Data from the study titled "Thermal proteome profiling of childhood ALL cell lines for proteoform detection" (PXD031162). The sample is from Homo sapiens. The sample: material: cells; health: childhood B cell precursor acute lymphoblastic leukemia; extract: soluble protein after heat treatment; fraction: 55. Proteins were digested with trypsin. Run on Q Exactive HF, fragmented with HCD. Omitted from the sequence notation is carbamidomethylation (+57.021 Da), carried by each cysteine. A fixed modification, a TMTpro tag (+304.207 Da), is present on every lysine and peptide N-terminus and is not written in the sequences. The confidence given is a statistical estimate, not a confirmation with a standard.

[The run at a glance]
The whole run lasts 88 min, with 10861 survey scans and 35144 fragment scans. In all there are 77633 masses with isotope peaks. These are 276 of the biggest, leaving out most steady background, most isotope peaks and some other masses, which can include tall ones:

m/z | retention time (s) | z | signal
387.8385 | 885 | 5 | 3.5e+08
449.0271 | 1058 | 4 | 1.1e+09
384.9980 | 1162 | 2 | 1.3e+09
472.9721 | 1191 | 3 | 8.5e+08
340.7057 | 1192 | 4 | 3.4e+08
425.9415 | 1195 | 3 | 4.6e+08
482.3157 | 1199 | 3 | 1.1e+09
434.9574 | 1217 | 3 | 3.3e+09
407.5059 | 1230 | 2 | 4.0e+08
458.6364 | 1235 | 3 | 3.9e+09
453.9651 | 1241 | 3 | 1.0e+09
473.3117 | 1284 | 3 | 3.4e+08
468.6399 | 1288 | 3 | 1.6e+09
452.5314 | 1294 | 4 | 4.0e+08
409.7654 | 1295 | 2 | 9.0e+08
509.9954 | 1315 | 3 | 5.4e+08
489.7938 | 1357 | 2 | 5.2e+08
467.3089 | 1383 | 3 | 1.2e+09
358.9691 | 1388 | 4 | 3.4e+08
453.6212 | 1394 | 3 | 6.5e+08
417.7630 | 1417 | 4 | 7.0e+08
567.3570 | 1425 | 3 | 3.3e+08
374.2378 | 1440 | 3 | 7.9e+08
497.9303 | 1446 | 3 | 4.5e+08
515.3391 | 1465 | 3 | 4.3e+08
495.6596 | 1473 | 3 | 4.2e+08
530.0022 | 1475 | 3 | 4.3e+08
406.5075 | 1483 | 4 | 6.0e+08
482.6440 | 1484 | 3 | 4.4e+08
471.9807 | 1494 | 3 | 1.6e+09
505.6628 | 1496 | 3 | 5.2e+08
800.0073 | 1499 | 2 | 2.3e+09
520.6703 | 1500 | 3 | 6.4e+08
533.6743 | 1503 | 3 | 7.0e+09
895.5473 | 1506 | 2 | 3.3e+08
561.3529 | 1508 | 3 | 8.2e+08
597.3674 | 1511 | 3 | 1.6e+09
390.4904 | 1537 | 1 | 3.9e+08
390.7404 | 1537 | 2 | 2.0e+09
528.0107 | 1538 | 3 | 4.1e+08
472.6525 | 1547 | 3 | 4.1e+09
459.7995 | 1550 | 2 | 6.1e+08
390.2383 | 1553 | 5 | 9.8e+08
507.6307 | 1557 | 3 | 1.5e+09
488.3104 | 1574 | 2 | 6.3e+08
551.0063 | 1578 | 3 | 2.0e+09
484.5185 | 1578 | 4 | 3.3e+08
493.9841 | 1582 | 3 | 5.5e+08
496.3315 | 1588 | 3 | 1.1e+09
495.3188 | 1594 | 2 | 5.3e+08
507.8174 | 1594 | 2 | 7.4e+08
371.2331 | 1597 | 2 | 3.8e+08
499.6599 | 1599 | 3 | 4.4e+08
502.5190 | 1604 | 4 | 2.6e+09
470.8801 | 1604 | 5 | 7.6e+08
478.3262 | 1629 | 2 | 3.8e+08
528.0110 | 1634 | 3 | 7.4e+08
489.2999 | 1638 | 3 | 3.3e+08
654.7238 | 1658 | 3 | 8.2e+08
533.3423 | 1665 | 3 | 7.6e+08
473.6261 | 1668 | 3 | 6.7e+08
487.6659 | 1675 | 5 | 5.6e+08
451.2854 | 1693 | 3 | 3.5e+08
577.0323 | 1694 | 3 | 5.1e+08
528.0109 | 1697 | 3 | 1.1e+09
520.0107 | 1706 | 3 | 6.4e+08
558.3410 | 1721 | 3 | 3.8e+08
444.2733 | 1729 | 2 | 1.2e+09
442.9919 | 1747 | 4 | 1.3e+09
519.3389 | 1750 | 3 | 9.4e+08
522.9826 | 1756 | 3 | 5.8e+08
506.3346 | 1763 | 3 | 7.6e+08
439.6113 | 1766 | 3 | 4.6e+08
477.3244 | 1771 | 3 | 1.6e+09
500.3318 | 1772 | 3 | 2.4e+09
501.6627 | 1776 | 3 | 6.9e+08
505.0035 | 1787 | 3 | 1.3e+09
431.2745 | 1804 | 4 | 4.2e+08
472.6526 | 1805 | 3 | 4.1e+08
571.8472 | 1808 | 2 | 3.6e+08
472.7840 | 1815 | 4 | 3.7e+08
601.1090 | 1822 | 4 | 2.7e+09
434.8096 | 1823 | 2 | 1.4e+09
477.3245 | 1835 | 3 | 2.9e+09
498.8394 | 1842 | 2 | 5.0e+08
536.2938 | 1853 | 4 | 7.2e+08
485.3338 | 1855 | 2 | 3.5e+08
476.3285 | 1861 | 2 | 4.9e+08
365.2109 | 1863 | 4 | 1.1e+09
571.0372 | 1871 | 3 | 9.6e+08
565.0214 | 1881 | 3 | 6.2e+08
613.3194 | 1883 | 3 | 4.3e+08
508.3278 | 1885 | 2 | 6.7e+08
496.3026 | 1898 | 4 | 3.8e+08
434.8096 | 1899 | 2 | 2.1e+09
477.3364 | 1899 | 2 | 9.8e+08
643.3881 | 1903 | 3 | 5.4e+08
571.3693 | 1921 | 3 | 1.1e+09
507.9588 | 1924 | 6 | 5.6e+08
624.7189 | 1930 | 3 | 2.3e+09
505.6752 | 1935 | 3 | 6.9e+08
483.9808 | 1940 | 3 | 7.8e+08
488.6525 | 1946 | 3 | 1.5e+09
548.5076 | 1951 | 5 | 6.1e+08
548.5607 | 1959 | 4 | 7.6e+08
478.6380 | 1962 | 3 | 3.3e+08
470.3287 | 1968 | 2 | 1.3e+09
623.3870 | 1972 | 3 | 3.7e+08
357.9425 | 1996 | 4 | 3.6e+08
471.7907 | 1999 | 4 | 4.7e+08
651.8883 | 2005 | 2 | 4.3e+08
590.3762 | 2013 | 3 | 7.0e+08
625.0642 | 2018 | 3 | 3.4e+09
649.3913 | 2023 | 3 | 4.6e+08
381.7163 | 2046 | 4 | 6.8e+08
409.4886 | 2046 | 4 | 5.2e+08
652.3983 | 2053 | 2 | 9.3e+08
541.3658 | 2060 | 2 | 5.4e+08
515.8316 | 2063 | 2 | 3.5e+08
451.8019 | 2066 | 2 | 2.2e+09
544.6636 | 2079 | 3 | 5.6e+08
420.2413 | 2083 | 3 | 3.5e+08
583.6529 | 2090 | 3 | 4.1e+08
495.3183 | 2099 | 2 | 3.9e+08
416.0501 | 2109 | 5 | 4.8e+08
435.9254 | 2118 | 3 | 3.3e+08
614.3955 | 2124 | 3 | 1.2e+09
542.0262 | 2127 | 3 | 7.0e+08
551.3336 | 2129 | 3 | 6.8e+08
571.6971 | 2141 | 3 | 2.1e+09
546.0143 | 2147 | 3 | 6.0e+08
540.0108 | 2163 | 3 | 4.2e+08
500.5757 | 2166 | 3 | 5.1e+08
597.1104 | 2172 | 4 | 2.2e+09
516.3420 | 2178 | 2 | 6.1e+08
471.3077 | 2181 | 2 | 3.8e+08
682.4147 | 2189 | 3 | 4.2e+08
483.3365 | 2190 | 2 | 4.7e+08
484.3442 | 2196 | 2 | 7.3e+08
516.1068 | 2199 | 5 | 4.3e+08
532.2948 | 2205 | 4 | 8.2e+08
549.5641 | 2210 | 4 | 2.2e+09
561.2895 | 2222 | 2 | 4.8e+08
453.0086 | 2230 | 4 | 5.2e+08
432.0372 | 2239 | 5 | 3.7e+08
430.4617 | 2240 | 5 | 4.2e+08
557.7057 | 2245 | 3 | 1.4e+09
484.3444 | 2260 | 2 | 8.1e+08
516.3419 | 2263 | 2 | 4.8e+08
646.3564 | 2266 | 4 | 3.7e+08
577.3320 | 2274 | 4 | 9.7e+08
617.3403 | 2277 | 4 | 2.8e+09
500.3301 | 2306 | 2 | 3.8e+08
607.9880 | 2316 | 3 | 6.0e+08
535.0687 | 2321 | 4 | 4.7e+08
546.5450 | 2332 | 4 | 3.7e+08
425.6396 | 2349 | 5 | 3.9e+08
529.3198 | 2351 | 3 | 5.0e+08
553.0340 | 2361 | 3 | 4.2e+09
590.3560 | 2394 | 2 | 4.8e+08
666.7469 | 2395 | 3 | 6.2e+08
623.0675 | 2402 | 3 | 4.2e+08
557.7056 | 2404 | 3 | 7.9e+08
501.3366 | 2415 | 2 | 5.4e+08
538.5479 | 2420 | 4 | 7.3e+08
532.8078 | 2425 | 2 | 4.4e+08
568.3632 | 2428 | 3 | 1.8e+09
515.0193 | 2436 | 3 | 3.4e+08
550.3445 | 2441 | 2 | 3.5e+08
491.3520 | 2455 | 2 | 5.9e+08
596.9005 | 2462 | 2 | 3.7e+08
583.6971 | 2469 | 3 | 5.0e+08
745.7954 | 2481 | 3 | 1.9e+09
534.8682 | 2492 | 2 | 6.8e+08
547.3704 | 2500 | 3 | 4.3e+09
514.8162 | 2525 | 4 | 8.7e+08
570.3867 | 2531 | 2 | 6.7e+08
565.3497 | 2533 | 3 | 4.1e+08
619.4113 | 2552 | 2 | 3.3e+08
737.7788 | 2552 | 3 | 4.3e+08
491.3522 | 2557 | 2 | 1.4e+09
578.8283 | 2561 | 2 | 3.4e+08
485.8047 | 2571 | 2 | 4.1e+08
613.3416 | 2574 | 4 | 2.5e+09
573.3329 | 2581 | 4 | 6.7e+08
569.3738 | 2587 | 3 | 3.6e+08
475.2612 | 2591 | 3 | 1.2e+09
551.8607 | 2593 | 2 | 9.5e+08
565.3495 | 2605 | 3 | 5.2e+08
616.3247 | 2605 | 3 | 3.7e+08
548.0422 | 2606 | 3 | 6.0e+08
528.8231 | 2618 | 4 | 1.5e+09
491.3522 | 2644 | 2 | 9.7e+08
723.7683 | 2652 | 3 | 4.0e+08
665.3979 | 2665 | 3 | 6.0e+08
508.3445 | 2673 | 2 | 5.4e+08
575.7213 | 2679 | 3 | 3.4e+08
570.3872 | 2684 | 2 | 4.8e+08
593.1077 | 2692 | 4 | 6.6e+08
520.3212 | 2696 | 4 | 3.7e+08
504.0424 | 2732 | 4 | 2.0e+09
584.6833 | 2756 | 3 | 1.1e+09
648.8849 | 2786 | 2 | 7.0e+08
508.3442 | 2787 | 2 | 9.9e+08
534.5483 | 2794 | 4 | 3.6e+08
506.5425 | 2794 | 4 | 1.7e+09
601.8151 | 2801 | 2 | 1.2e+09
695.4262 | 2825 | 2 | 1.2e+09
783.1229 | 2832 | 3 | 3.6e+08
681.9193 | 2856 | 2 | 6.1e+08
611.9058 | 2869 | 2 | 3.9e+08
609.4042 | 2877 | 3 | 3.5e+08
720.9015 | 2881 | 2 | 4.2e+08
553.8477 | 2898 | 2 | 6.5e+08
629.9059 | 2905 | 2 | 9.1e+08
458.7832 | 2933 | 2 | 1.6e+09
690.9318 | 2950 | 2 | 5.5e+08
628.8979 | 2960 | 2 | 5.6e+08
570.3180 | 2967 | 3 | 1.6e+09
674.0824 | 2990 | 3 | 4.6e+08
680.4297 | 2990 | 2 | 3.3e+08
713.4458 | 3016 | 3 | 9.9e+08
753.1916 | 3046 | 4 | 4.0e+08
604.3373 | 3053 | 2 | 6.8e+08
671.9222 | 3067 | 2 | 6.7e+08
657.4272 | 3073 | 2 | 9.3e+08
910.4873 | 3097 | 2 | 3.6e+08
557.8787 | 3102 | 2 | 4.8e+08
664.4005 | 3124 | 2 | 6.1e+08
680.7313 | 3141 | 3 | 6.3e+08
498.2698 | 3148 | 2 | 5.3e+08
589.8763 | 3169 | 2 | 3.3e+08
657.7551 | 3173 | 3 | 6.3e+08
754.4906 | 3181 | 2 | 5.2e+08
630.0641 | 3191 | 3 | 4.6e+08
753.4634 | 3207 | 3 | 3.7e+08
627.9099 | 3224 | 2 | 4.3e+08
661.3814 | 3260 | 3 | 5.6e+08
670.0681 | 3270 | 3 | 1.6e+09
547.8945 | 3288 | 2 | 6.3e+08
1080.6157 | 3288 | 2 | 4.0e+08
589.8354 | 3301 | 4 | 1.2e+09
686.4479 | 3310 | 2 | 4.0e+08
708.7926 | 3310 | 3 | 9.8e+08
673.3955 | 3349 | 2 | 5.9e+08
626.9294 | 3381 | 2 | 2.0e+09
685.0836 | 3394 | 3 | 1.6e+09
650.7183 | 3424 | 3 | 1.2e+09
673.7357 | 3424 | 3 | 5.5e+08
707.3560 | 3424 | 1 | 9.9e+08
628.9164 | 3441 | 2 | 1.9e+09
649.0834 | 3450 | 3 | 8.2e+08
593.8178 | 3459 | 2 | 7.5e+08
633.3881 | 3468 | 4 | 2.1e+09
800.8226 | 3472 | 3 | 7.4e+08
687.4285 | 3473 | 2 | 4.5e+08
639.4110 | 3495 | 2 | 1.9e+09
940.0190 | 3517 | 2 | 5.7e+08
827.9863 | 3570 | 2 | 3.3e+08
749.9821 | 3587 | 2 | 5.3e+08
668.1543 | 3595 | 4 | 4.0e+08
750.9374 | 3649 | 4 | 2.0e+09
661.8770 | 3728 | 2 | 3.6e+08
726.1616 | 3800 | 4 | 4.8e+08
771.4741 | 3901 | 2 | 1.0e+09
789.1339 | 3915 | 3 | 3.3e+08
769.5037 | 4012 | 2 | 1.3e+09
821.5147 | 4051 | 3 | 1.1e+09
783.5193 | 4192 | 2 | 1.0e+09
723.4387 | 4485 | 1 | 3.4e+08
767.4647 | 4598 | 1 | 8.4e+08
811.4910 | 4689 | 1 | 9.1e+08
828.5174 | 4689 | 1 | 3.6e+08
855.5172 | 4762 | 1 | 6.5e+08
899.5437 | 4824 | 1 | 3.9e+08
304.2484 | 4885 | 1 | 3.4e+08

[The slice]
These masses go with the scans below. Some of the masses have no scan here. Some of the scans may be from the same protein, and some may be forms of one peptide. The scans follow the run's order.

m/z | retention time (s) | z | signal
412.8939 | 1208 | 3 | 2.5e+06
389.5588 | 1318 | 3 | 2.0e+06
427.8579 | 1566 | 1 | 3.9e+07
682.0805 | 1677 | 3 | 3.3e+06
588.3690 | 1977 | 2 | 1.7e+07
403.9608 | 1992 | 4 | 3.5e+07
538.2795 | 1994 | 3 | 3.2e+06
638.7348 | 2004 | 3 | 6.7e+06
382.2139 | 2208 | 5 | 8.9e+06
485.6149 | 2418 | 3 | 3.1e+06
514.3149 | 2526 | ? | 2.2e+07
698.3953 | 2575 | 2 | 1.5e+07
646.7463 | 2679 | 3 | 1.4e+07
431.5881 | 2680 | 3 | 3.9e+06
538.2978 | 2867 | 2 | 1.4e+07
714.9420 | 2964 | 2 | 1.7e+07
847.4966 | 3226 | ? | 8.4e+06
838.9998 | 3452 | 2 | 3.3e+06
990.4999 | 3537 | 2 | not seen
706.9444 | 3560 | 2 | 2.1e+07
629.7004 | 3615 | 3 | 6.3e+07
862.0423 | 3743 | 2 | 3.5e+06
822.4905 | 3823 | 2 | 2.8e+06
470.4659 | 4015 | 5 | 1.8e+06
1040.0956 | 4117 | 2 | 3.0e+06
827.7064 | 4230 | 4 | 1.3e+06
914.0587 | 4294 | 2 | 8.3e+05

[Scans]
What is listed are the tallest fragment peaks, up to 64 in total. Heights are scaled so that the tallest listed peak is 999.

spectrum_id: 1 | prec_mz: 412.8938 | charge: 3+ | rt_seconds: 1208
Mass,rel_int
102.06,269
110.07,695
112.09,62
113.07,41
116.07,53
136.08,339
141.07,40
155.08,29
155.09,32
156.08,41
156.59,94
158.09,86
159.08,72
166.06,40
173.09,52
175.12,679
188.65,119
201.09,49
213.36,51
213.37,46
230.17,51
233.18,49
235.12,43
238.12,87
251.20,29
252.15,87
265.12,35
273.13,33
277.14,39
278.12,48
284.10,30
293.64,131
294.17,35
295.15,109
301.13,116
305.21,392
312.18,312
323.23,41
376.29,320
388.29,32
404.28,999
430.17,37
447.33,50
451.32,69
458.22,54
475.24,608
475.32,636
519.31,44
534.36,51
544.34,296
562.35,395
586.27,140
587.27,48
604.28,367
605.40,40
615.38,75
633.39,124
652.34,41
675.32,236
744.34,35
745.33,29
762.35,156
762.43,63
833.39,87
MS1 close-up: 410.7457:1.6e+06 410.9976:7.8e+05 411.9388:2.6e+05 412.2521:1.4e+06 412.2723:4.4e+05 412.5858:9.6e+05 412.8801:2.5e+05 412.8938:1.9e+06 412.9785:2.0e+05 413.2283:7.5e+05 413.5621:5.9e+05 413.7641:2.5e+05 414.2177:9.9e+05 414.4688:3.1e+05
Sequence: VASAEYHR
Est. probability: 99%
Close rivals: n/a
Source protein: Mortality factor 4-like protein 2 (MORF4L2, Q15014)
Peak labels:
404.28,b1
110.07,imm(H)
175.12,y1
475.32,b2
475.24,y3
562.35,b3
305.21,whole tag
604.28,y4
136.08,imm(Y)
376.29,a1
312.18,y2
544.34,b3-H2O
102.06,imm(E)
675.32,y5
762.35,y6
586.27,y4-H2O
293.64,y4-H2O^2+
633.39,b4
301.13,YH internal
295.15,y2-NH3
156.59,y2^2+
238.12,y3^2+
833.39,y7
158.09,y1-NH3
615.38,b4-H2O
159.08,AS internal
762.43,b5
112.09,imm(R-NH3)
458.22,y3-NH3
173.09,AE-CO internal
534.36,a3
447.33,a2
201.09,AE internal
605.40,a4
141.07,AS-H2O internal
430.17,EYH internal
294.17,y2-H2O
744.34,y6-H2O
273.13,YH-CO internal
745.33,y6-NH3

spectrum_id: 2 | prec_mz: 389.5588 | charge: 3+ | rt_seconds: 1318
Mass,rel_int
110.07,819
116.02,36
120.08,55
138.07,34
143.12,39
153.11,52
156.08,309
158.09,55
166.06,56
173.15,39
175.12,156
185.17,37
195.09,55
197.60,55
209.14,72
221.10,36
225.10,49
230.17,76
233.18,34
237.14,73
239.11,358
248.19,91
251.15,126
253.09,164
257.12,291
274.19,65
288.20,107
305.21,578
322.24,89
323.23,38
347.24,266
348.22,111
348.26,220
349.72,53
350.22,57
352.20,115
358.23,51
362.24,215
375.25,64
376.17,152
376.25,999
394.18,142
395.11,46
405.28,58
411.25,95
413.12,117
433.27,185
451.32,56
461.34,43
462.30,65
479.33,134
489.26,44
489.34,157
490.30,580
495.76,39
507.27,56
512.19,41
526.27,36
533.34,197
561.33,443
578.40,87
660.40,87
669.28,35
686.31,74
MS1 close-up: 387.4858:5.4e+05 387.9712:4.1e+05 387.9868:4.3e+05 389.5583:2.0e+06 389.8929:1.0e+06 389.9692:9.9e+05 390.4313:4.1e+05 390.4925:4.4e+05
Sequence: GAGAVIHTH
Est. probability: 99%
Close rivals: n/a
Source protein: Methylthioribulose-1-phosphate dehydratase (APIP, Q96GX9)
Peak labels:
110.07,imm(H)
490.30,b3
305.21,whole tag
561.33,b4
239.11,y2-H2O
156.08,y1
257.12,y2
362.24,b1
533.34,a4
433.27,b2
376.17,y3-H2O
394.18,y3
251.15,IH internal
352.20,IHT internal
660.40,b5
462.30,a3
405.28,a2
350.22,VIH internal
507.27,y4
197.60,y3^2+
489.26,y4-H2O
138.07,y1-H2O

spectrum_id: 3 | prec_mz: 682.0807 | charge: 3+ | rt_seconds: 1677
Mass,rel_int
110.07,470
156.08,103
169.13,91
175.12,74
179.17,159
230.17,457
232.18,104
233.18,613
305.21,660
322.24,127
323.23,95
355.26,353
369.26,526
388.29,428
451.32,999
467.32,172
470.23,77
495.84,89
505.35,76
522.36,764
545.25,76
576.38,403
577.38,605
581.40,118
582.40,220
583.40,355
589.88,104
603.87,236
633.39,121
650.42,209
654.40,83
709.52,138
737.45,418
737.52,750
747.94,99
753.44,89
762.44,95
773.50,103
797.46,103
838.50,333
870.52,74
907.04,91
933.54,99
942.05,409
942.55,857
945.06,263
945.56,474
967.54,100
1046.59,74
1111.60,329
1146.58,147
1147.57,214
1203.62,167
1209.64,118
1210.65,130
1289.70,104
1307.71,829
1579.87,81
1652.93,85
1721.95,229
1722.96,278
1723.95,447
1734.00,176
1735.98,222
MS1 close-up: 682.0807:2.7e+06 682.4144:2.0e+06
Sequence: KPVGSETSQAK
Est. probability: 99%
Close rivals: n/a
Source protein: Coiled-coil domain-containing protein 66 (CCDC66, A2RUB6)
Peak labels:
451.32,y1
1307.71,y10
522.36,y2
737.52,b1
305.21,whole tag
369.26,b1^2+
737.45,y4
838.50,y5
1111.60,y8
603.87,b6^2+
650.42,y3
467.32,b3^2+
709.52,a1
633.39,y3-NH3
1289.70,y10-H2O
797.46,b10^2+
967.54,y6
495.84,b4^2+
654.40,b7^2+
470.23,PVGSE internal

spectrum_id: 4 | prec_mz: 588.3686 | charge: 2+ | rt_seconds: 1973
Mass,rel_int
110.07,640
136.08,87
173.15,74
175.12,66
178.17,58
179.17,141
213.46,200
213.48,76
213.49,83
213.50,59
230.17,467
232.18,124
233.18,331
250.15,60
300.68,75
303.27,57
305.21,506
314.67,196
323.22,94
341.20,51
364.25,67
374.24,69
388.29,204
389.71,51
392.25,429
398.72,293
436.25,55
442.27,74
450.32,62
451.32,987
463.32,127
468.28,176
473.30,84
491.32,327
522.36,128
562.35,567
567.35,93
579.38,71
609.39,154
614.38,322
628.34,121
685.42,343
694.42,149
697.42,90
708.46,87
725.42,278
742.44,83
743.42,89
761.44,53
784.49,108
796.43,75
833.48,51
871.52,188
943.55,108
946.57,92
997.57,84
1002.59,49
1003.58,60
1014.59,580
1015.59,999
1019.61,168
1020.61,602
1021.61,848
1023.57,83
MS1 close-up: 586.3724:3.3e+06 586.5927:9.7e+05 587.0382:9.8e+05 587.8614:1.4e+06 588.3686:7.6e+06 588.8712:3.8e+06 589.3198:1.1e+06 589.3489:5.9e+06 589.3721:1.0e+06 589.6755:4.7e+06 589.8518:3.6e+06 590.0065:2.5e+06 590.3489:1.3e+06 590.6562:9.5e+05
Sequence: no reliable match

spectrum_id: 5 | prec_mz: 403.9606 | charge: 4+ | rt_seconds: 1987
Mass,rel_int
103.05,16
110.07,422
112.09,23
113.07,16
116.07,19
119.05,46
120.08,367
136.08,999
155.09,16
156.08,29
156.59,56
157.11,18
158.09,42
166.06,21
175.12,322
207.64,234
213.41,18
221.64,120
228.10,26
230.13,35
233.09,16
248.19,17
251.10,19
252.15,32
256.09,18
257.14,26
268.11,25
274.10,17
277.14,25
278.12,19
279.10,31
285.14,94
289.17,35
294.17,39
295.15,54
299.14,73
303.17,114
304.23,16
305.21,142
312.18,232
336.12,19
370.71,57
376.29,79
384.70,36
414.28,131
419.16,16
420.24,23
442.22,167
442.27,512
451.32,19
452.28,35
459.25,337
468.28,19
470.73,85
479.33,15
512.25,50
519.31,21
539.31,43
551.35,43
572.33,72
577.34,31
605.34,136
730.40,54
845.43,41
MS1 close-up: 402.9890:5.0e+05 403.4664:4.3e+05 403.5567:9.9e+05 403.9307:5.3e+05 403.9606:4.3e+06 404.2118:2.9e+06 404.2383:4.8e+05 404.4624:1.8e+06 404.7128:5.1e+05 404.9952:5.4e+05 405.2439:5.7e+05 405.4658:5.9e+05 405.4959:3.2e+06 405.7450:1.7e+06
Sequence: HYYDGTIFHR
Est. probability: 99%
Close rivals: n/a
Source protein: RING-type E3 ubiquitin-protein ligase PPIL2 (PPIL2, Q13356)
Peak labels:
136.08,imm(Y)
442.27,b1
110.07,imm(H)
120.08,imm(F)
459.25,y3
175.12,y1
312.18,y2
442.22,b4^2+
305.21,whole tag
605.34,b2
414.28,a1
221.64,b1^2+
303.17,b2^2+
285.14,FH internal
470.73,b5^2+
572.33,y4
156.59,y2^2+
730.40,y6
295.15,y2-NH3
512.25,b6-H2O^2+
158.09,y1-NH3
845.43,y7
294.17,b2-H2O^2+
384.70,b3^2+
230.13,y3^2+
279.10,YD internal
577.34,a2
257.14,FH-CO internal
112.09,imm(R-NH3)
336.12,YDG internal
251.10,YD-CO internal
157.11,y1-H2O
256.09,DGT-H2O internal
274.10,DGT internal

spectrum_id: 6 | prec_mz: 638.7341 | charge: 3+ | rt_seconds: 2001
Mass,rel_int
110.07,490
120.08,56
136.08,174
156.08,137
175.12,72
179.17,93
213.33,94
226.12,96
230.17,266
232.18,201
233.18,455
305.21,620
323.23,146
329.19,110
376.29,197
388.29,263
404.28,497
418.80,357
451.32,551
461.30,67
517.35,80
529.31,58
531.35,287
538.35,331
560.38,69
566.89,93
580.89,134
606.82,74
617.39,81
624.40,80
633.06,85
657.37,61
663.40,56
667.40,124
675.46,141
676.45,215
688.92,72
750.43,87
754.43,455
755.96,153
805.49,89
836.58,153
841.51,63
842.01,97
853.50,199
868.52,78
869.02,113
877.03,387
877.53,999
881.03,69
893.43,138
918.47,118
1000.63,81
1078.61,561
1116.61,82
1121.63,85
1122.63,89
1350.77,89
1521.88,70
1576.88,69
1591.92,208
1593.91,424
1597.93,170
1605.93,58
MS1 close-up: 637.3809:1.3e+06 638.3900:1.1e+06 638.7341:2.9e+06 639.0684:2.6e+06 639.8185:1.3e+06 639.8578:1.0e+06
Sequence: VKPQVSESK
Est. probability: 99%
Close rivals: n/a
Source protein: Acyl-coenzyme A thioesterase 8 (ACOT8, O14734)
Peak labels:
305.21,whole tag
1078.61,y7
451.32,y1
404.28,b1
754.43,y4
418.80,b2^2+
538.35,y2
531.35,b4^2+
853.50,y5
376.29,a1
836.58,b2
755.96,y8^2+
580.89,b5^2+
667.40,y3
633.06,parent-NH3^3+
624.40,b6^2+
688.92,b7^2+

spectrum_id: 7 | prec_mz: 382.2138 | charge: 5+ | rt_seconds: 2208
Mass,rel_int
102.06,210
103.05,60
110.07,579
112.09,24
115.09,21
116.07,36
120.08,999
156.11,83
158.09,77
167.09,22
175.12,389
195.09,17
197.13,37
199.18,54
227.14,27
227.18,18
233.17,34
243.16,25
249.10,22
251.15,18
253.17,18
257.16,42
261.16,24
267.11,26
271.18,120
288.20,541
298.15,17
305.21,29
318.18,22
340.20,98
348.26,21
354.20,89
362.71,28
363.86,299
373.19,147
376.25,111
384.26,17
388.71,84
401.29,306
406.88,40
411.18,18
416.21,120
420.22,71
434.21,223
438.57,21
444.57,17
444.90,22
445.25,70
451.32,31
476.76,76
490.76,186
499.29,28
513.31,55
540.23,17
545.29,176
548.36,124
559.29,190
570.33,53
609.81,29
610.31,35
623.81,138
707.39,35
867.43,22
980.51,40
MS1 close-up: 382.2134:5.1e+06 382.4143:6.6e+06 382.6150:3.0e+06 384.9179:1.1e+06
Sequence: AHGHCLHEIFLLR
Est. probability: 99%
Close rivals: n/a
Source protein: Alkyldihydroxyacetonephosphate synthase, peroxisomal (AGPS, O00116)
Peak labels:
120.08,imm(F)
110.07,imm(H)
288.20,y2
175.12,y1
401.29,y3
434.21,b5^2+
102.06,imm(E)
559.29,b7^2+
490.76,b6^2+
373.19,b7^3+
623.81,b8^2+
548.36,y4
416.21,b8^3+
271.18,y2-NH3
376.25,b1
354.20,b4^2+
158.09,y1-NH3
513.31,b2
199.18,LL-CO internal
570.33,b3
257.16,b2^2+
980.51,b6
707.39,b4
233.17,IF-CO internal
305.21,whole tag
267.11,HE internal
112.09,imm(R-NH3)
261.16,IF internal
867.43,b5
167.09,HG-CO internal
249.10,HE-H2O internal
348.26,a1
227.18,LL internal
251.15,LH internal
411.18,HCL internal
195.09,HG internal
384.26,y3-NH3
540.23,CLHE internal

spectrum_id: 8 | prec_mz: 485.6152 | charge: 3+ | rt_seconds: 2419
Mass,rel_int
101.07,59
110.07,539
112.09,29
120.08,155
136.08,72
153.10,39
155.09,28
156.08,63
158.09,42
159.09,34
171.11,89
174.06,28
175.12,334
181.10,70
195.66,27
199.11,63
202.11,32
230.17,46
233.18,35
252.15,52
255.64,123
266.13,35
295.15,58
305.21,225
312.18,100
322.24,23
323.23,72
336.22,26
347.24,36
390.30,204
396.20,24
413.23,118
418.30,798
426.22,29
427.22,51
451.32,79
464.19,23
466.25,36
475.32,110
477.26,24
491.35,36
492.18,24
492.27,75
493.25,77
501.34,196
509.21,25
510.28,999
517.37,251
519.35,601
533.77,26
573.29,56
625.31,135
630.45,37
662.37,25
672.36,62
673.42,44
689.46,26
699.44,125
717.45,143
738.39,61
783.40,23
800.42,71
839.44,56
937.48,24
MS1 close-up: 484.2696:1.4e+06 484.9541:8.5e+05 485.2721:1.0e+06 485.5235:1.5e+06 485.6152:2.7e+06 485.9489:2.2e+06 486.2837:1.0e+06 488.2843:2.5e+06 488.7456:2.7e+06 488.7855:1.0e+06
Sequence: LTPTLDPTHR
Est. probability: 99%
Close rivals: n/a
Source protein: Isoform 2 of N-alpha-acetyltransferase 80 (NAA80, Q93015-2)
Peak labels:
510.28,y4
418.30,b1
519.35,b2
110.07,imm(H)
175.12,y1
305.21,whole tag
390.30,a1
501.34,b2-H2O
717.45,b4
625.31,y5
699.44,b4-H2O
255.64,y4^2+
413.23,y3
312.18,y2
171.11,TP-CO internal
493.25,y4-NH3
492.27,y4-H2O
181.10,TP-H2O internal
199.11,TP internal
738.39,y6
295.15,y2-NH3
839.44,y7
427.22,PTLD internal
158.09,y1-NH3
491.35,a2
112.09,imm(R-NH3)
396.20,y3-NH3

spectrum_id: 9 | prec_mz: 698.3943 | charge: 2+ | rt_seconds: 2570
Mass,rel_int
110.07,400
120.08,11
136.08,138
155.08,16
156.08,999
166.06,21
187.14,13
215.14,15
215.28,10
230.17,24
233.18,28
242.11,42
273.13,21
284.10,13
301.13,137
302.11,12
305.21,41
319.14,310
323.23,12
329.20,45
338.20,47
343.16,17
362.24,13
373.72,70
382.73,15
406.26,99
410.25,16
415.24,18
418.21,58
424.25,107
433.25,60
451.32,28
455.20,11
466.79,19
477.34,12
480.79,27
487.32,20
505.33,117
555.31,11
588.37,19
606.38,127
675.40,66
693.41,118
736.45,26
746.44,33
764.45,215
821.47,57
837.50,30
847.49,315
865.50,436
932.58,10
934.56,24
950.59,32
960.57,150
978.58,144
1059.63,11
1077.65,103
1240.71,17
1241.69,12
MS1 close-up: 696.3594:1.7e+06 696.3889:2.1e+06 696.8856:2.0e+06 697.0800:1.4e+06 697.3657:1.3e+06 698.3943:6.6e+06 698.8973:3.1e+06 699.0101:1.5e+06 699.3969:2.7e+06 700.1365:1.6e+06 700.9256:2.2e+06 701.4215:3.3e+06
Sequence: TVTSATIVYH
Est. probability: 99%
Close rivals: n/a
Source protein: Regulator of nonsense transcripts 1 (UPF1, Q92900)
Peak labels:
156.08,y1
865.50,b6
110.07,imm(H)
847.49,b6-H2O
319.14,y2
764.45,b5
960.57,b7-H2O
978.58,b7
136.08,imm(Y)
301.13,y2-H2O
606.38,b3
693.41,b4
505.33,b2
1077.65,b8
406.26,b1
675.40,b4-H2O
418.21,y3
305.21,whole tag
746.44,b5-H2O
950.59,a7
837.50,a6
736.45,a5
487.32,b2-H2O
588.37,b3-H2O
1240.71,b9
215.14,TI internal
187.14,TI-CO internal
477.34,a2
1059.63,b8-H2O

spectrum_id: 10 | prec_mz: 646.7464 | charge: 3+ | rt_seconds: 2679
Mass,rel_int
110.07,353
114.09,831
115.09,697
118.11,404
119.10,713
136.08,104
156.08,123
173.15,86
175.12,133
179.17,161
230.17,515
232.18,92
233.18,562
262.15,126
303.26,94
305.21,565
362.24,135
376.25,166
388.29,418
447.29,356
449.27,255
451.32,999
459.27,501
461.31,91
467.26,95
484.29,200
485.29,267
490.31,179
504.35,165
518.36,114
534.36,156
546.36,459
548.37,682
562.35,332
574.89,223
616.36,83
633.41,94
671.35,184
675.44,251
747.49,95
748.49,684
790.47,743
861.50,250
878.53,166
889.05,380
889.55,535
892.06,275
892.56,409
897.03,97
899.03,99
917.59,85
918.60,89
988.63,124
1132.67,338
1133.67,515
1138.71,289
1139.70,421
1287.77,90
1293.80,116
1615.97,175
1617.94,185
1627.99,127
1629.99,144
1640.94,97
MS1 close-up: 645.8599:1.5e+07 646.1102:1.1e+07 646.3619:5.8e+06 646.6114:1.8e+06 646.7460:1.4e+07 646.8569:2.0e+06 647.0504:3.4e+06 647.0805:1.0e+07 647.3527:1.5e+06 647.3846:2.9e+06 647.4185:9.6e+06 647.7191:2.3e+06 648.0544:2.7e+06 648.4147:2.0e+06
Sequence: GSILDAKPPK
Est. probability: 99%
Close rivals: n/a
Source protein: HMG box transcription factor BBX (BBX, Q8WY36)
Peak labels:
451.32,y1
790.47,b5
548.37,y2
305.21,whole tag
562.35,b3
449.27,b2
675.44,b4
861.50,b6
574.89,y5^2+
534.36,a3
362.24,b1
1293.80,b7

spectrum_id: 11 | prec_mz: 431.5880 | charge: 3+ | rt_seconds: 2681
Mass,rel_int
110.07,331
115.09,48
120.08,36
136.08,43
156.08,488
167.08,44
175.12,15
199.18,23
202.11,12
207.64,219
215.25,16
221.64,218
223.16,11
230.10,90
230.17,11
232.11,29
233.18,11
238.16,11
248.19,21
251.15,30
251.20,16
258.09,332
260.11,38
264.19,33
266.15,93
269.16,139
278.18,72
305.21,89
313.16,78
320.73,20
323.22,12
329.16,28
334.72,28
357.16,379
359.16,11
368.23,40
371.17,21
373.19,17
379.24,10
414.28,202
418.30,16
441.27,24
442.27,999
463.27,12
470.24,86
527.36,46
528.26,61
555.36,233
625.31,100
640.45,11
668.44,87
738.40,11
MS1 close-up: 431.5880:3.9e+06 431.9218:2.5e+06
Sequence: HLLPCVIH
Est. probability: 99%
Close rivals: n/a
Source protein: Rab3 GTPase-activating protein catalytic subunit (RAB3GAP1, Q15042)
Peak labels:
442.27,b1
156.08,y1
357.16,PCV internal
258.09,PC internal
110.07,imm(H)
555.36,b2
221.64,b1^2+
414.28,a1
269.16,y2
625.31,y5
230.10,PC-CO internal
305.21,whole tag
668.44,b3
470.24,LPCV internal
313.16,y5^2+
278.18,b2^2+
528.26,y4
527.36,a2
368.23,y3
260.11,CV internal
251.15,y2-H2O
232.11,CV-CO internal
334.72,b3^2+
371.17,LPC internal
373.19,CVI internal
463.27,b5^2+
738.40,y6
640.45,a3

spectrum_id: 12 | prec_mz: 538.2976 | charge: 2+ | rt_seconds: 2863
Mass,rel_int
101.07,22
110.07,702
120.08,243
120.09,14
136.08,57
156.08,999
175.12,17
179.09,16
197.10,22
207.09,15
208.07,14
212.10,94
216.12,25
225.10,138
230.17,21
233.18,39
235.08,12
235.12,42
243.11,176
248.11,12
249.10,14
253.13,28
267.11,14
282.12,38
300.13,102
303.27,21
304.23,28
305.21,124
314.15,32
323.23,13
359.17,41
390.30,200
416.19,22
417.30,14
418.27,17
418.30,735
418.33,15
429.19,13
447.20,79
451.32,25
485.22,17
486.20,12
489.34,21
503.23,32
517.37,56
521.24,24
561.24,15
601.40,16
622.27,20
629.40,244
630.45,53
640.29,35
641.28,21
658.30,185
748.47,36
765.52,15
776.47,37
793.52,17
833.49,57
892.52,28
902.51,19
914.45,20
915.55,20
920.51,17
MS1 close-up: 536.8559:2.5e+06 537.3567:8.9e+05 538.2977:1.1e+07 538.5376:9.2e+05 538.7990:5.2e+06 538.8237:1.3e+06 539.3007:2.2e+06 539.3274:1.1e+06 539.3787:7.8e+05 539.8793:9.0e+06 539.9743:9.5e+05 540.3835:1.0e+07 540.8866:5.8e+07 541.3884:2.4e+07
Sequence: LPNFGSH
Est. probability: 99%
Close rivals: n/a
Source protein: GTPase-activating protein and VPS9 domain-containing protein 1 (GAPVD1, Q14C86)
Peak labels:
156.08,y1
418.30,b1
110.07,imm(H)
629.40,b3
120.08,imm(F)
390.30,a1
658.30,y6
243.11,y2
225.10,y2-H2O
305.21,whole tag
300.13,y3
212.10,PN internal
447.20,y4
833.49,b5
359.17,PNF internal
282.12,y3-H2O
776.47,b4
748.47,a4
640.29,y6-H2O
503.23,PNFGS internal
892.52,a6
416.19,PNFG internal
641.28,y6-NH3
902.51,b6-H2O
920.51,b6
601.40,a3
561.24,y5
429.19,y4-H2O

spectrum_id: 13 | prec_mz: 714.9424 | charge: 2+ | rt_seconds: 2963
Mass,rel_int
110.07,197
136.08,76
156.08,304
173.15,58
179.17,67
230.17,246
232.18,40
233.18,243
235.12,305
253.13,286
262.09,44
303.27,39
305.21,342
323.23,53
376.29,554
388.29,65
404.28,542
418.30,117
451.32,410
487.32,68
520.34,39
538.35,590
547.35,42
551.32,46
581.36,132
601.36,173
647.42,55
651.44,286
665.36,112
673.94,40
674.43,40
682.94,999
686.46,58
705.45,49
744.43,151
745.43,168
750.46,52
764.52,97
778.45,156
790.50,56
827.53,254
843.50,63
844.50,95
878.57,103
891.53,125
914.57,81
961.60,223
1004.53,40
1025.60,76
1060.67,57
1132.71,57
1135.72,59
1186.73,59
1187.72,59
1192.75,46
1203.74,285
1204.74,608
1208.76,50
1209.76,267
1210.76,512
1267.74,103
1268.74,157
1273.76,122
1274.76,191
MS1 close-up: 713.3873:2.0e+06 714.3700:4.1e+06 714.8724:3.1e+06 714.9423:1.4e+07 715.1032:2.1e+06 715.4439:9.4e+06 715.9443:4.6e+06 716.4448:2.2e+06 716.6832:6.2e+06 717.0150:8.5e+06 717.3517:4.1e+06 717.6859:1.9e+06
Sequence: VM[+15.9949]NLISK
Est. probability: 99%
Close rivals: n/a
Source protein: Putative protein FAM10A5 (ST13P5, Q8NFI4) (or a close relative)
Peak labels:
682.94,parent-CH4SO^2+
538.35,y2
376.29,a1
404.28,b1
451.32,y1
305.21,whole tag
651.44,y3
827.53,b5-CH4SO
961.60,y6-CH4SO
601.36,b3-CH4SO
778.45,b4
891.53,b5
665.36,b3
878.57,y5
764.52,y4
914.57,b6-CH4SO
1025.60,y6
487.32,b2-CH4SO
750.46,a4
551.32,b2
520.34,y2-H2O

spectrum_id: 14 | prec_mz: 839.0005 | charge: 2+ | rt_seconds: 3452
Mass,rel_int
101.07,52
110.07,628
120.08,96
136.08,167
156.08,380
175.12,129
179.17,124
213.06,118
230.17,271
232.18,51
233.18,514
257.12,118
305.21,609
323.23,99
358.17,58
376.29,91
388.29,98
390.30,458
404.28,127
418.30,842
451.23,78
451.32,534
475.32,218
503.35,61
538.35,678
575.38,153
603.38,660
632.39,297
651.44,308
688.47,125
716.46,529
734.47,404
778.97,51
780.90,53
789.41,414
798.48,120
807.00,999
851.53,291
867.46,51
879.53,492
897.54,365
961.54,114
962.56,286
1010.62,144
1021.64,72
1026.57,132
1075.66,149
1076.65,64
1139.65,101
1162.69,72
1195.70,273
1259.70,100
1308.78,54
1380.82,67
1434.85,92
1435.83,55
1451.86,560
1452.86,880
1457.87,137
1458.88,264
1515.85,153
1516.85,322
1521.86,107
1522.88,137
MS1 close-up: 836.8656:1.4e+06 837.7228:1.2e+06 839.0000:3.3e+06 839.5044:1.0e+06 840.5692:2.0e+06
Sequence: IGQLYM[+15.9949]ISK
Est. probability: 99%
Close rivals: n/a
Source protein: Cytoplasmic phosphatidylinositol transfer protein 1 (PITPNC1, Q9UKF7)
Peak labels:
807.00,parent-CH4SO^2+
418.30,b1
538.35,y2
603.38,b3
305.21,whole tag
451.32,y1
716.46,b4
879.53,b5
390.30,a1
734.47,y4-CH4SO
897.54,y5-CH4SO
651.44,y3
851.53,a5
962.56,b6-CH4SO
1195.70,y8-CH4SO
475.32,b2
136.08,imm(Y)
575.38,a3
1010.62,y6-CH4SO
1026.57,b6
688.47,a4
798.48,y4
961.54,y5
1139.65,b7
1259.70,y8
1162.69,b8-CH4SO
101.07,imm(Q)

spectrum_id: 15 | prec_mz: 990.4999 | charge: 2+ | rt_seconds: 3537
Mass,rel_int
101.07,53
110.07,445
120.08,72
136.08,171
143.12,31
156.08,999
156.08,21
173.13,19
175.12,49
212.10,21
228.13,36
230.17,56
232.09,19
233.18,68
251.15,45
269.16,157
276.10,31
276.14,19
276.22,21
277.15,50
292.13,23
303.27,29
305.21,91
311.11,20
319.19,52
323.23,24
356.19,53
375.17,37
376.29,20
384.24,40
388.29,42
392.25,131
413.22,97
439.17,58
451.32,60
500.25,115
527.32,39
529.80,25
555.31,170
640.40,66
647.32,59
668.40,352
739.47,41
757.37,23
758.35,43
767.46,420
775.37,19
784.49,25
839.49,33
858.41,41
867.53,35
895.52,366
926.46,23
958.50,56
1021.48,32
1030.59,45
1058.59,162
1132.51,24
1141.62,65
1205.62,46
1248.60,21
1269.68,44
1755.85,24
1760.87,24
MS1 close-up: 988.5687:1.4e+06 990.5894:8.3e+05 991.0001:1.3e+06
Sequence: SYLVQYM[+15.9949]QFSGSLH
Est. probability: 99%
Close rivals: n/a
Source protein: Regulator of nonsense transcripts 1 (UPF1, Q92900)
Peak labels:
156.08,y1
110.07,imm(H)
767.46,b4
895.52,b5
668.40,b3
136.08,imm(Y)
555.31,b2
1058.59,b6
269.16,y2
392.25,b1
500.25,y5
413.22,y4
305.21,whole tag
120.08,imm(F)
640.40,a3
1141.62,b7-CH4SO
647.32,y6
439.17,QYM[+15.9949] internal
958.50,parent-CH4SO^2+
101.07,imm(Q)
356.19,y3
1205.62,b7
1030.59,a6
251.15,y2-H2O
1269.68,b8-CH4SO
758.35,y7-NH3
739.47,a4
858.41,y8-CH4SO
527.32,a2
228.13,VQ internal
867.53,a5
1021.48,y9-CH4SO
276.10,M[+15.9949]Q internal
757.37,y7-H2O
292.13,QY internal
1248.60,y11-CH4SO
311.11,YM[+15.9949] internal
232.09,SGS internal
775.37,y7

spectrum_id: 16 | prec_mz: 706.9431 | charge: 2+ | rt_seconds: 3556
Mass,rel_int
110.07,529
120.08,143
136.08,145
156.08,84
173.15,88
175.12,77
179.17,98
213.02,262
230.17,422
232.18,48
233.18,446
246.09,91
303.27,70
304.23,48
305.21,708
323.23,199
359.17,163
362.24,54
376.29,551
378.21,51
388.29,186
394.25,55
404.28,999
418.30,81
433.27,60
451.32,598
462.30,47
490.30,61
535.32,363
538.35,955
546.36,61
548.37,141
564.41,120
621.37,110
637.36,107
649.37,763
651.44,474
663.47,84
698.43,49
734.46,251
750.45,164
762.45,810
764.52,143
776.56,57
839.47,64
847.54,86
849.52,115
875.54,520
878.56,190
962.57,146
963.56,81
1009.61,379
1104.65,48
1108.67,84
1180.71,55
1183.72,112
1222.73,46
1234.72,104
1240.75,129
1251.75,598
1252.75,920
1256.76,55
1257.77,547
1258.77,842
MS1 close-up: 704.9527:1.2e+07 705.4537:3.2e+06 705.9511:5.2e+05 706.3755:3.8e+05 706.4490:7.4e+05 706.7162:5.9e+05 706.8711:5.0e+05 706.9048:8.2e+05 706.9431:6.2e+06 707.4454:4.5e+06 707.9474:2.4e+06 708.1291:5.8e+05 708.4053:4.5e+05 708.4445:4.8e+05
Compared with scan 13, this peptide measures about 16.00 Da lighter. The peaks in common include that scan's b1, y1, y2, y3, y4 and y5. Shifted by that mass: that scan's b2 to 535.32, b3 to 649.37, b4 to 762.45, b5 to 875.54, y6 to 1009.61.
Sequence: VMNLISK
Est. probability: 99%
Close rivals: n/a
Source protein: Putative protein FAM10A5 (ST13P5, Q8NFI4) (or a close relative)
Peak labels:
404.28,b1
538.35,y2
762.45,b4
649.37,b3
305.21,whole tag
451.32,y1
376.29,a1
875.54,b5
651.44,y3
1009.61,y6
535.32,b2
734.46,a4
878.56,y5
359.17,MNL internal
962.57,b6
764.52,y4
621.37,a3
246.09,MN internal
847.54,a5
698.43,parent-NH3^2+

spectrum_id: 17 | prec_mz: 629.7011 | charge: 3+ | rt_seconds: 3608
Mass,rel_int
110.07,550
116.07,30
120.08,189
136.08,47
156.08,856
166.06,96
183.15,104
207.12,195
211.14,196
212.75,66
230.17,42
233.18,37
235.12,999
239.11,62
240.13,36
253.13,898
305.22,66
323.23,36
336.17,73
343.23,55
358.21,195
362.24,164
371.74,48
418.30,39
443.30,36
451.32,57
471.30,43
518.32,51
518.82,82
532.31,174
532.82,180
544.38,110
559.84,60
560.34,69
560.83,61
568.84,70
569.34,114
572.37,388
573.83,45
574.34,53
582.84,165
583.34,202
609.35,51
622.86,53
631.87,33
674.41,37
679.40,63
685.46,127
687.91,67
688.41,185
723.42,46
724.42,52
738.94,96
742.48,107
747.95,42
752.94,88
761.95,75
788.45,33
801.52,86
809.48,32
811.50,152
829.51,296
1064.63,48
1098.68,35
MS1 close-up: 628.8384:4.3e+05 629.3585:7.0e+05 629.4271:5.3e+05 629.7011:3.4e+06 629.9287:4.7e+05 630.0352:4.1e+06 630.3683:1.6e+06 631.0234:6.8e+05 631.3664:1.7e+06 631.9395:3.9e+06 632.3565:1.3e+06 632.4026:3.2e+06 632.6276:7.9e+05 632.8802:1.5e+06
Sequence: GPILGSPHTPLFLPH
Est. probability: 99%
Close rivals: n/a
Source protein: Histone deacetylase 7 (HDAC7, Q8WUI4)
Peak labels:
235.12,y2-H2O
253.13,y2
156.08,y1
110.07,imm(H)
572.37,b3
829.51,b6
583.34,b9^2+ M+1
211.14,PI internal
358.21,PLF internal
120.08,imm(F)
532.82,b8^2+ M+1
532.31,b8^2+
582.84,b9^2+
362.24,b1
811.50,b6-H2O
685.46,b4
544.38,a3
742.48,b5
183.15,PI-CO internal
801.52,a6
336.17,PHT internal
687.91,b11^2+
305.22,whole tag
239.11,HT internal
574.34,b9-H2O^2+ M+1
723.42,y6
573.83,b9-H2O^2+
471.30,PLFL internal

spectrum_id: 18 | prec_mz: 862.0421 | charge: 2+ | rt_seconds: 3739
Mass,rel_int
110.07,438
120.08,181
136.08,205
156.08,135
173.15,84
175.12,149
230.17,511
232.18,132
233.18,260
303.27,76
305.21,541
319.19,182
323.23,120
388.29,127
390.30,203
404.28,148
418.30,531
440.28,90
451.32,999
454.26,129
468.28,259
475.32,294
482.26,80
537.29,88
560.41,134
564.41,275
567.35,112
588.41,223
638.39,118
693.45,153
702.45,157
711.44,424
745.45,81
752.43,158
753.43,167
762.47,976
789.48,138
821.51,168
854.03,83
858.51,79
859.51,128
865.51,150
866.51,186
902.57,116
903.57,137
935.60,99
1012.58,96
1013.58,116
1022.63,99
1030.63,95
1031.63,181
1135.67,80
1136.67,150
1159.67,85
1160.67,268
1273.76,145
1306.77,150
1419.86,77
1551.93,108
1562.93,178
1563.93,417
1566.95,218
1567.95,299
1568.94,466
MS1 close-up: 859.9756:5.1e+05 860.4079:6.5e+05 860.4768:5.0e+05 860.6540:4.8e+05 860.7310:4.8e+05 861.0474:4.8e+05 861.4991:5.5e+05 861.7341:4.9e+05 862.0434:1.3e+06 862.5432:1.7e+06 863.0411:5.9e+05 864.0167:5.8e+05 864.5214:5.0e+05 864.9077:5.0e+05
Sequence: LGINSLQELK
Est. probability: 90%
Close rivals: n/a
Source protein: Tumor protein D52 (TPD52, P55327)
Peak labels:
451.32,y1
305.21,whole tag
418.30,b1
475.32,b2
564.41,y2
588.41,b3
390.30,a1
821.51,y4
702.45,b4
693.45,y3
789.48,b5
560.41,a3
902.57,b6
1030.63,b7
1159.67,b8
1135.67,y7

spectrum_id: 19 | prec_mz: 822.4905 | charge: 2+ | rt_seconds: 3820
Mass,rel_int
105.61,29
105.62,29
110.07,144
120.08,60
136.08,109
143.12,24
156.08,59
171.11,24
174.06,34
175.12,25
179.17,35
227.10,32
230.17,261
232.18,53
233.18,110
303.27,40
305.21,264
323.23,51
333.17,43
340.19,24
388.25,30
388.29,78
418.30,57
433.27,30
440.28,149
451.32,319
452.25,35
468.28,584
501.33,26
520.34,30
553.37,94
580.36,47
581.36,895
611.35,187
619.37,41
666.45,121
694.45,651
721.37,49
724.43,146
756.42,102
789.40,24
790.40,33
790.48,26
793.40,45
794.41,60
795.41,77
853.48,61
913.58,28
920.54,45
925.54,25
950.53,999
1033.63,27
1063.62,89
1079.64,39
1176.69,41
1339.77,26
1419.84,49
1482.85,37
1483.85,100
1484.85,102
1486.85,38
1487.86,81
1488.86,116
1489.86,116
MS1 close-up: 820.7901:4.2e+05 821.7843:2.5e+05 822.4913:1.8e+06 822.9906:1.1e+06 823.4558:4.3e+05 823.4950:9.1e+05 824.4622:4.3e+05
Sequence: YLIPELCK
Est. probability: 99%
Close rivals: n/a
Source protein: Methylthioribulose-1-phosphate dehydratase (APIP, Q96GX9)
Peak labels:
950.53,y5
581.36,b2
694.45,b3
468.28,b1
451.32,y1
305.21,whole tag
611.35,y2
440.28,a1
724.43,y3
666.45,a3
136.08,imm(Y)
553.37,a2
1063.62,y6
853.48,y4
920.54,b5
1176.69,y7
227.10,PE internal
1033.63,b6
340.19,IPE internal

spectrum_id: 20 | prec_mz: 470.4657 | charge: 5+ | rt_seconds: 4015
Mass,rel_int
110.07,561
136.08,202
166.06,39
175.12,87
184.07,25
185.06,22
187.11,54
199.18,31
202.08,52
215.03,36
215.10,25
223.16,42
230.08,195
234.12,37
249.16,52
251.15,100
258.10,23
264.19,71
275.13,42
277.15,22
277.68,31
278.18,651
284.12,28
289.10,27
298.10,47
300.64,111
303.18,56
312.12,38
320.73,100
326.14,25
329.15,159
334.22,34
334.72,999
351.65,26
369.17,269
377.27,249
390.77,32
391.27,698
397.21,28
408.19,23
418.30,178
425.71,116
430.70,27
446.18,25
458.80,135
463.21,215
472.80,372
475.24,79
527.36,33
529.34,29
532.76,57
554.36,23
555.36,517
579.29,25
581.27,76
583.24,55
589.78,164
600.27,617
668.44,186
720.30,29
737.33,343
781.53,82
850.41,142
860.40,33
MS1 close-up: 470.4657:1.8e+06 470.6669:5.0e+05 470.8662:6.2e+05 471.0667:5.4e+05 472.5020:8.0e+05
Sequence: LHLIYLINDVLHHCQR
Est. probability: 99%
Close rivals: n/a
Source protein: Calcium homeostasis endoplasmic reticulum protein (CHERP, Q8IWX8)
Peak labels:
334.72,b3^2+
391.27,b4^2+
278.18,b2^2+
600.27,y4
110.07,imm(H)
555.36,b2
472.80,b5^2+
737.33,y5
369.17,y5^2+
463.21,y3
136.08,imm(Y)
230.08,ND internal
668.44,b3
418.30,b1
589.78,y9^2+
329.15,NDV internal
850.41,y6
425.71,y6^2+
300.64,y4^2+
251.15,HL internal
175.12,y1
781.53,b4
475.24,y7^2+
581.27,y9-NH3^2+
532.76,y8^2+
303.18,y2
583.24,y4-NH3
187.11,DV-CO internal
202.08,ND-CO internal
249.16,IY-CO internal
298.10,HC internal
223.16,HL-CO internal
275.13,HH internal
527.36,a2
529.34,b6^2+
720.30,y5-NH3
289.10,CQ internal
446.18,y3-NH3
215.10,DV internal
277.15,IY internal

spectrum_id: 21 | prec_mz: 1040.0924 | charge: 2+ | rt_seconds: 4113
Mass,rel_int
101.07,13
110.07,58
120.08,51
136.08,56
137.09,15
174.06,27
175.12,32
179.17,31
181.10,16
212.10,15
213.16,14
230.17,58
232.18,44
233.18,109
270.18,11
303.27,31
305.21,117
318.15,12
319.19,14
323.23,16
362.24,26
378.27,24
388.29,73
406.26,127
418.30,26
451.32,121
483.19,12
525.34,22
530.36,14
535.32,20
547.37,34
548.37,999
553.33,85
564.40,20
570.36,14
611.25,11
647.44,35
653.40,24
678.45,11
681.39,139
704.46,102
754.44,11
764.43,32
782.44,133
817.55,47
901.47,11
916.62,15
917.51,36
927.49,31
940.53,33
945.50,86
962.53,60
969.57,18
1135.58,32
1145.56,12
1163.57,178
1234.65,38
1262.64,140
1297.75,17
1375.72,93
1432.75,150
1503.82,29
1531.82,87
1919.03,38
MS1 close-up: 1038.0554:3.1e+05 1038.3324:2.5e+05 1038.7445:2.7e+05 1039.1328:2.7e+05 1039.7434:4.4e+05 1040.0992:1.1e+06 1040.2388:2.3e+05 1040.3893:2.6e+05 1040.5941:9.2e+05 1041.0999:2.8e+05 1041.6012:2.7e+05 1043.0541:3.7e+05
Sequence: TFQTYW[+31.9898]VLGVPK
Est. probability: 90%
Close rivals: n/a
Source protein: 5'-3' exonuclease PLD4 (PLD4, Q96BZ4)
Peak labels:
548.37,y2
1163.57,b6
1432.75,b9
1262.64,b7
681.39,b3
782.44,b4
406.26,b1
451.32,y1
305.21,whole tag
704.46,y4
1375.72,b8
1531.82,b10
945.50,b5
553.33,b2
136.08,imm(Y)
120.08,imm(F)
817.55,y5
1234.65,a7
917.51,a5
647.44,y3
1135.58,a6
764.43,b4-H2O
927.49,b5-H2O
1503.82,a10
653.40,a3
378.27,a1
525.34,a2
535.32,b2-H2O
1297.75,y8
916.62,y6
530.36,y2-H2O
213.16,VL internal
101.07,imm(Q)
318.15,W[+31.9898]V internal
1145.56,b6-H2O
483.19,TYW[+31.9898] internal
270.18,VLG internal
754.44,a4
611.25,QTYW[+31.9898] internal

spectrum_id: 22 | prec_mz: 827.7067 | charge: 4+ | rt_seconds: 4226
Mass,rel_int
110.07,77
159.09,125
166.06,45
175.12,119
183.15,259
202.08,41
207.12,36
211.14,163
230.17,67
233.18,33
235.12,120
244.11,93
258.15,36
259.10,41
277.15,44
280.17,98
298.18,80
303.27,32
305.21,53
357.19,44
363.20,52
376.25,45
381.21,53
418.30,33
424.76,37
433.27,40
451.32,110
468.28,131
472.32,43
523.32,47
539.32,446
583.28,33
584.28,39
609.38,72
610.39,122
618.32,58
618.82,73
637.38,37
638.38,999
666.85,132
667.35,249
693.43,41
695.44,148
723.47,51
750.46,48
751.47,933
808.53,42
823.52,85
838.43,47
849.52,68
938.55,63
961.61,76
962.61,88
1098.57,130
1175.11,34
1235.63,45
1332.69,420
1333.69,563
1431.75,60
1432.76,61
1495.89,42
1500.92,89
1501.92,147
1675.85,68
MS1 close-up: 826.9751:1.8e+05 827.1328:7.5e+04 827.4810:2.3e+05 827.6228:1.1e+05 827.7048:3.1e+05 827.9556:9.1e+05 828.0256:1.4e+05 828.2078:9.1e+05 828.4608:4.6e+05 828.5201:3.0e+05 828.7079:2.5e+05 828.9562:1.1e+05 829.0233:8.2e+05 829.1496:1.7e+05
Sequence: YAVIPLSTNSGLIGWVPHCDTLHALIR
Est. probability: 99%
Close rivals: n/a
Source protein: Serine/threonine-protein kinase mTOR (MTOR, P42345)
Peak labels:
638.38,b3
751.47,b4
1333.69,y11 M+1
539.32,b2
1332.69,y11
183.15,IP-CO internal
211.14,IP internal
666.85,y11^2+
468.28,b1
1098.57,y9
159.09,imm(W)
610.39,a3
235.12,PH internal
175.12,y1
280.17,PLS-H2O internal
244.11,GW internal
962.61,b6 M+1
823.52,y7
298.18,PLS internal
110.07,imm(H)
961.61,b6
618.82,y10^2+ M+1
609.38,y5
938.55,y8
1432.76,y12 M+1
1431.75,y12
618.32,y10^2+
305.21,whole tag
723.47,a4
1235.63,y10
357.19,IGW internal
472.32,y4
259.10,NSG internal
202.08,NS internal
258.15,SGL internal
207.12,PH-CO internal

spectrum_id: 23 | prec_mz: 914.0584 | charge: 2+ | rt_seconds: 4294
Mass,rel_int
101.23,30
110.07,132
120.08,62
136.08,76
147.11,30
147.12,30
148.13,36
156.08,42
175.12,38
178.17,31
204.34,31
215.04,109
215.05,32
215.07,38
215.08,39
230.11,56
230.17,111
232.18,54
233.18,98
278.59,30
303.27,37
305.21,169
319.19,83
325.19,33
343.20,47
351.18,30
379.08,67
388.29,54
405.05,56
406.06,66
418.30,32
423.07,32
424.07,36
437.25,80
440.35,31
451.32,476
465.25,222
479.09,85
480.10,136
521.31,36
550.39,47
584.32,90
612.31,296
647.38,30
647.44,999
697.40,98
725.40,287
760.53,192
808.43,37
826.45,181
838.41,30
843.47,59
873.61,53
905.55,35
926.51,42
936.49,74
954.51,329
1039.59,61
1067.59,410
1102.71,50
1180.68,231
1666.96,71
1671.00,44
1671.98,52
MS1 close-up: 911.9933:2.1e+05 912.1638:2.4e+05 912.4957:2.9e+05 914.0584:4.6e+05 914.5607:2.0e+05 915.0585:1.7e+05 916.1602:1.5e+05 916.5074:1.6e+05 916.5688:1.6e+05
Sequence: CFITQLLPVK
Est. probability: 99%
Close rivals: n/a
Source protein: Alpha-galactosidase A (GLA, P06280)
Peak labels:
647.44,y3
451.32,y1
1067.59,b6
954.51,b5
612.31,b2
725.40,b3
1180.68,b7
465.25,b1
760.53,y4
826.45,b4
305.21,whole tag
697.40,a3
584.32,a2
437.25,a1
936.49,b5-H2O
120.08,imm(F)
1039.59,a6
230.11,TQ internal
873.61,y5
1102.71,y7
343.20,ITQ internal
550.39,y2
926.51,a5
808.43,b4-H2O
905.55,parent-NH3^2+
325.19,ITQ-H2O internal

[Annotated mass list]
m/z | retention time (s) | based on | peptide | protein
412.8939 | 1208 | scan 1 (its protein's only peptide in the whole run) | VASAEYHR | MORF4L2 (rests on one peptide)
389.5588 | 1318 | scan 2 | GAGAVIHTH | APIP
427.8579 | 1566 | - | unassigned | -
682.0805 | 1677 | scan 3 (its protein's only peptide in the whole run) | KPVGSETSQAK | CCDC66 (rests on one peptide)
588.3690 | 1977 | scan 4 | unassigned | -
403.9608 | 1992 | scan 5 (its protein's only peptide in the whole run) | HYYDGTIFHR | PPIL2 (rests on one peptide)
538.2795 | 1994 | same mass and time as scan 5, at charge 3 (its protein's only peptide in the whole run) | HYYDGTIFHR | PPIL2 (rests on one peptide)
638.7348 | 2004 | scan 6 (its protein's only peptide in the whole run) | VKPQVSESK | ACOT8 (rests on one peptide)
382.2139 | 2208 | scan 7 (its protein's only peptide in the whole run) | AHGHCLHEIFLLR | AGPS (rests on one peptide)
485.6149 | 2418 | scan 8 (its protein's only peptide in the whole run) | LTPTLDPTHR | NAA80 (rests on one peptide)
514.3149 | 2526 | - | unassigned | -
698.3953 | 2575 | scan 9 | TVTSATIVYH | UPF1
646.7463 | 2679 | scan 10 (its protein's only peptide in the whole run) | GSILDAKPPK | BBX (rests on one peptide)
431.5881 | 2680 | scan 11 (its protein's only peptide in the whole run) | HLLPCVIH | RAB3GAP1 (rests on one peptide)
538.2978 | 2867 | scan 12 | LPNFGSH | GAPVD1
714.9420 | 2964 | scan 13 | VM[+15.9949]NLISK | ST13P5 (or a close relative)
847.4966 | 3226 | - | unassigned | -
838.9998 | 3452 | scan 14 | IGQLYM[+15.9949]ISK | PITPNC1
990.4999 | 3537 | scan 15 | SYLVQYM[+15.9949]QFSGSLH | UPF1
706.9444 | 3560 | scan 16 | VMNLISK | ST13P5 (or a close relative)
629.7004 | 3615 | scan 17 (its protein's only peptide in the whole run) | GPILGSPHTPLFLPH | HDAC7 (rests on one peptide)
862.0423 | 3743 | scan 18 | LGINSLQELK | TPD52
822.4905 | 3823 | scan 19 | YLIPELCK | APIP
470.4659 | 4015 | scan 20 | LHLIYLINDVLHHCQR | CHERP
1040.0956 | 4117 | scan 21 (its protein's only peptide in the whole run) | TFQTYW[+31.9898]VLGVPK | PLD4 (rests on one peptide)
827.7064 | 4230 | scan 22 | YAVIPLSTNSGLIGWVPHCDTLHALIR | MTOR
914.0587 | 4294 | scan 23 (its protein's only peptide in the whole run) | CFITQLLPVK | GLA (rests on one peptide)

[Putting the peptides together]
- Scans 2 and 19: 2 peptides of Methylthioribulose-1-phosphate dehydratase (APIP, Q96GX9). These scans cover residues 26-33 and 109-117 of its 242 residues.
- Scans 9 and 15: 2 peptides of Regulator of nonsense transcripts 1 (UPF1, Q92900). These scans cover residues 510-519 and 812-825 of its 1129 residues.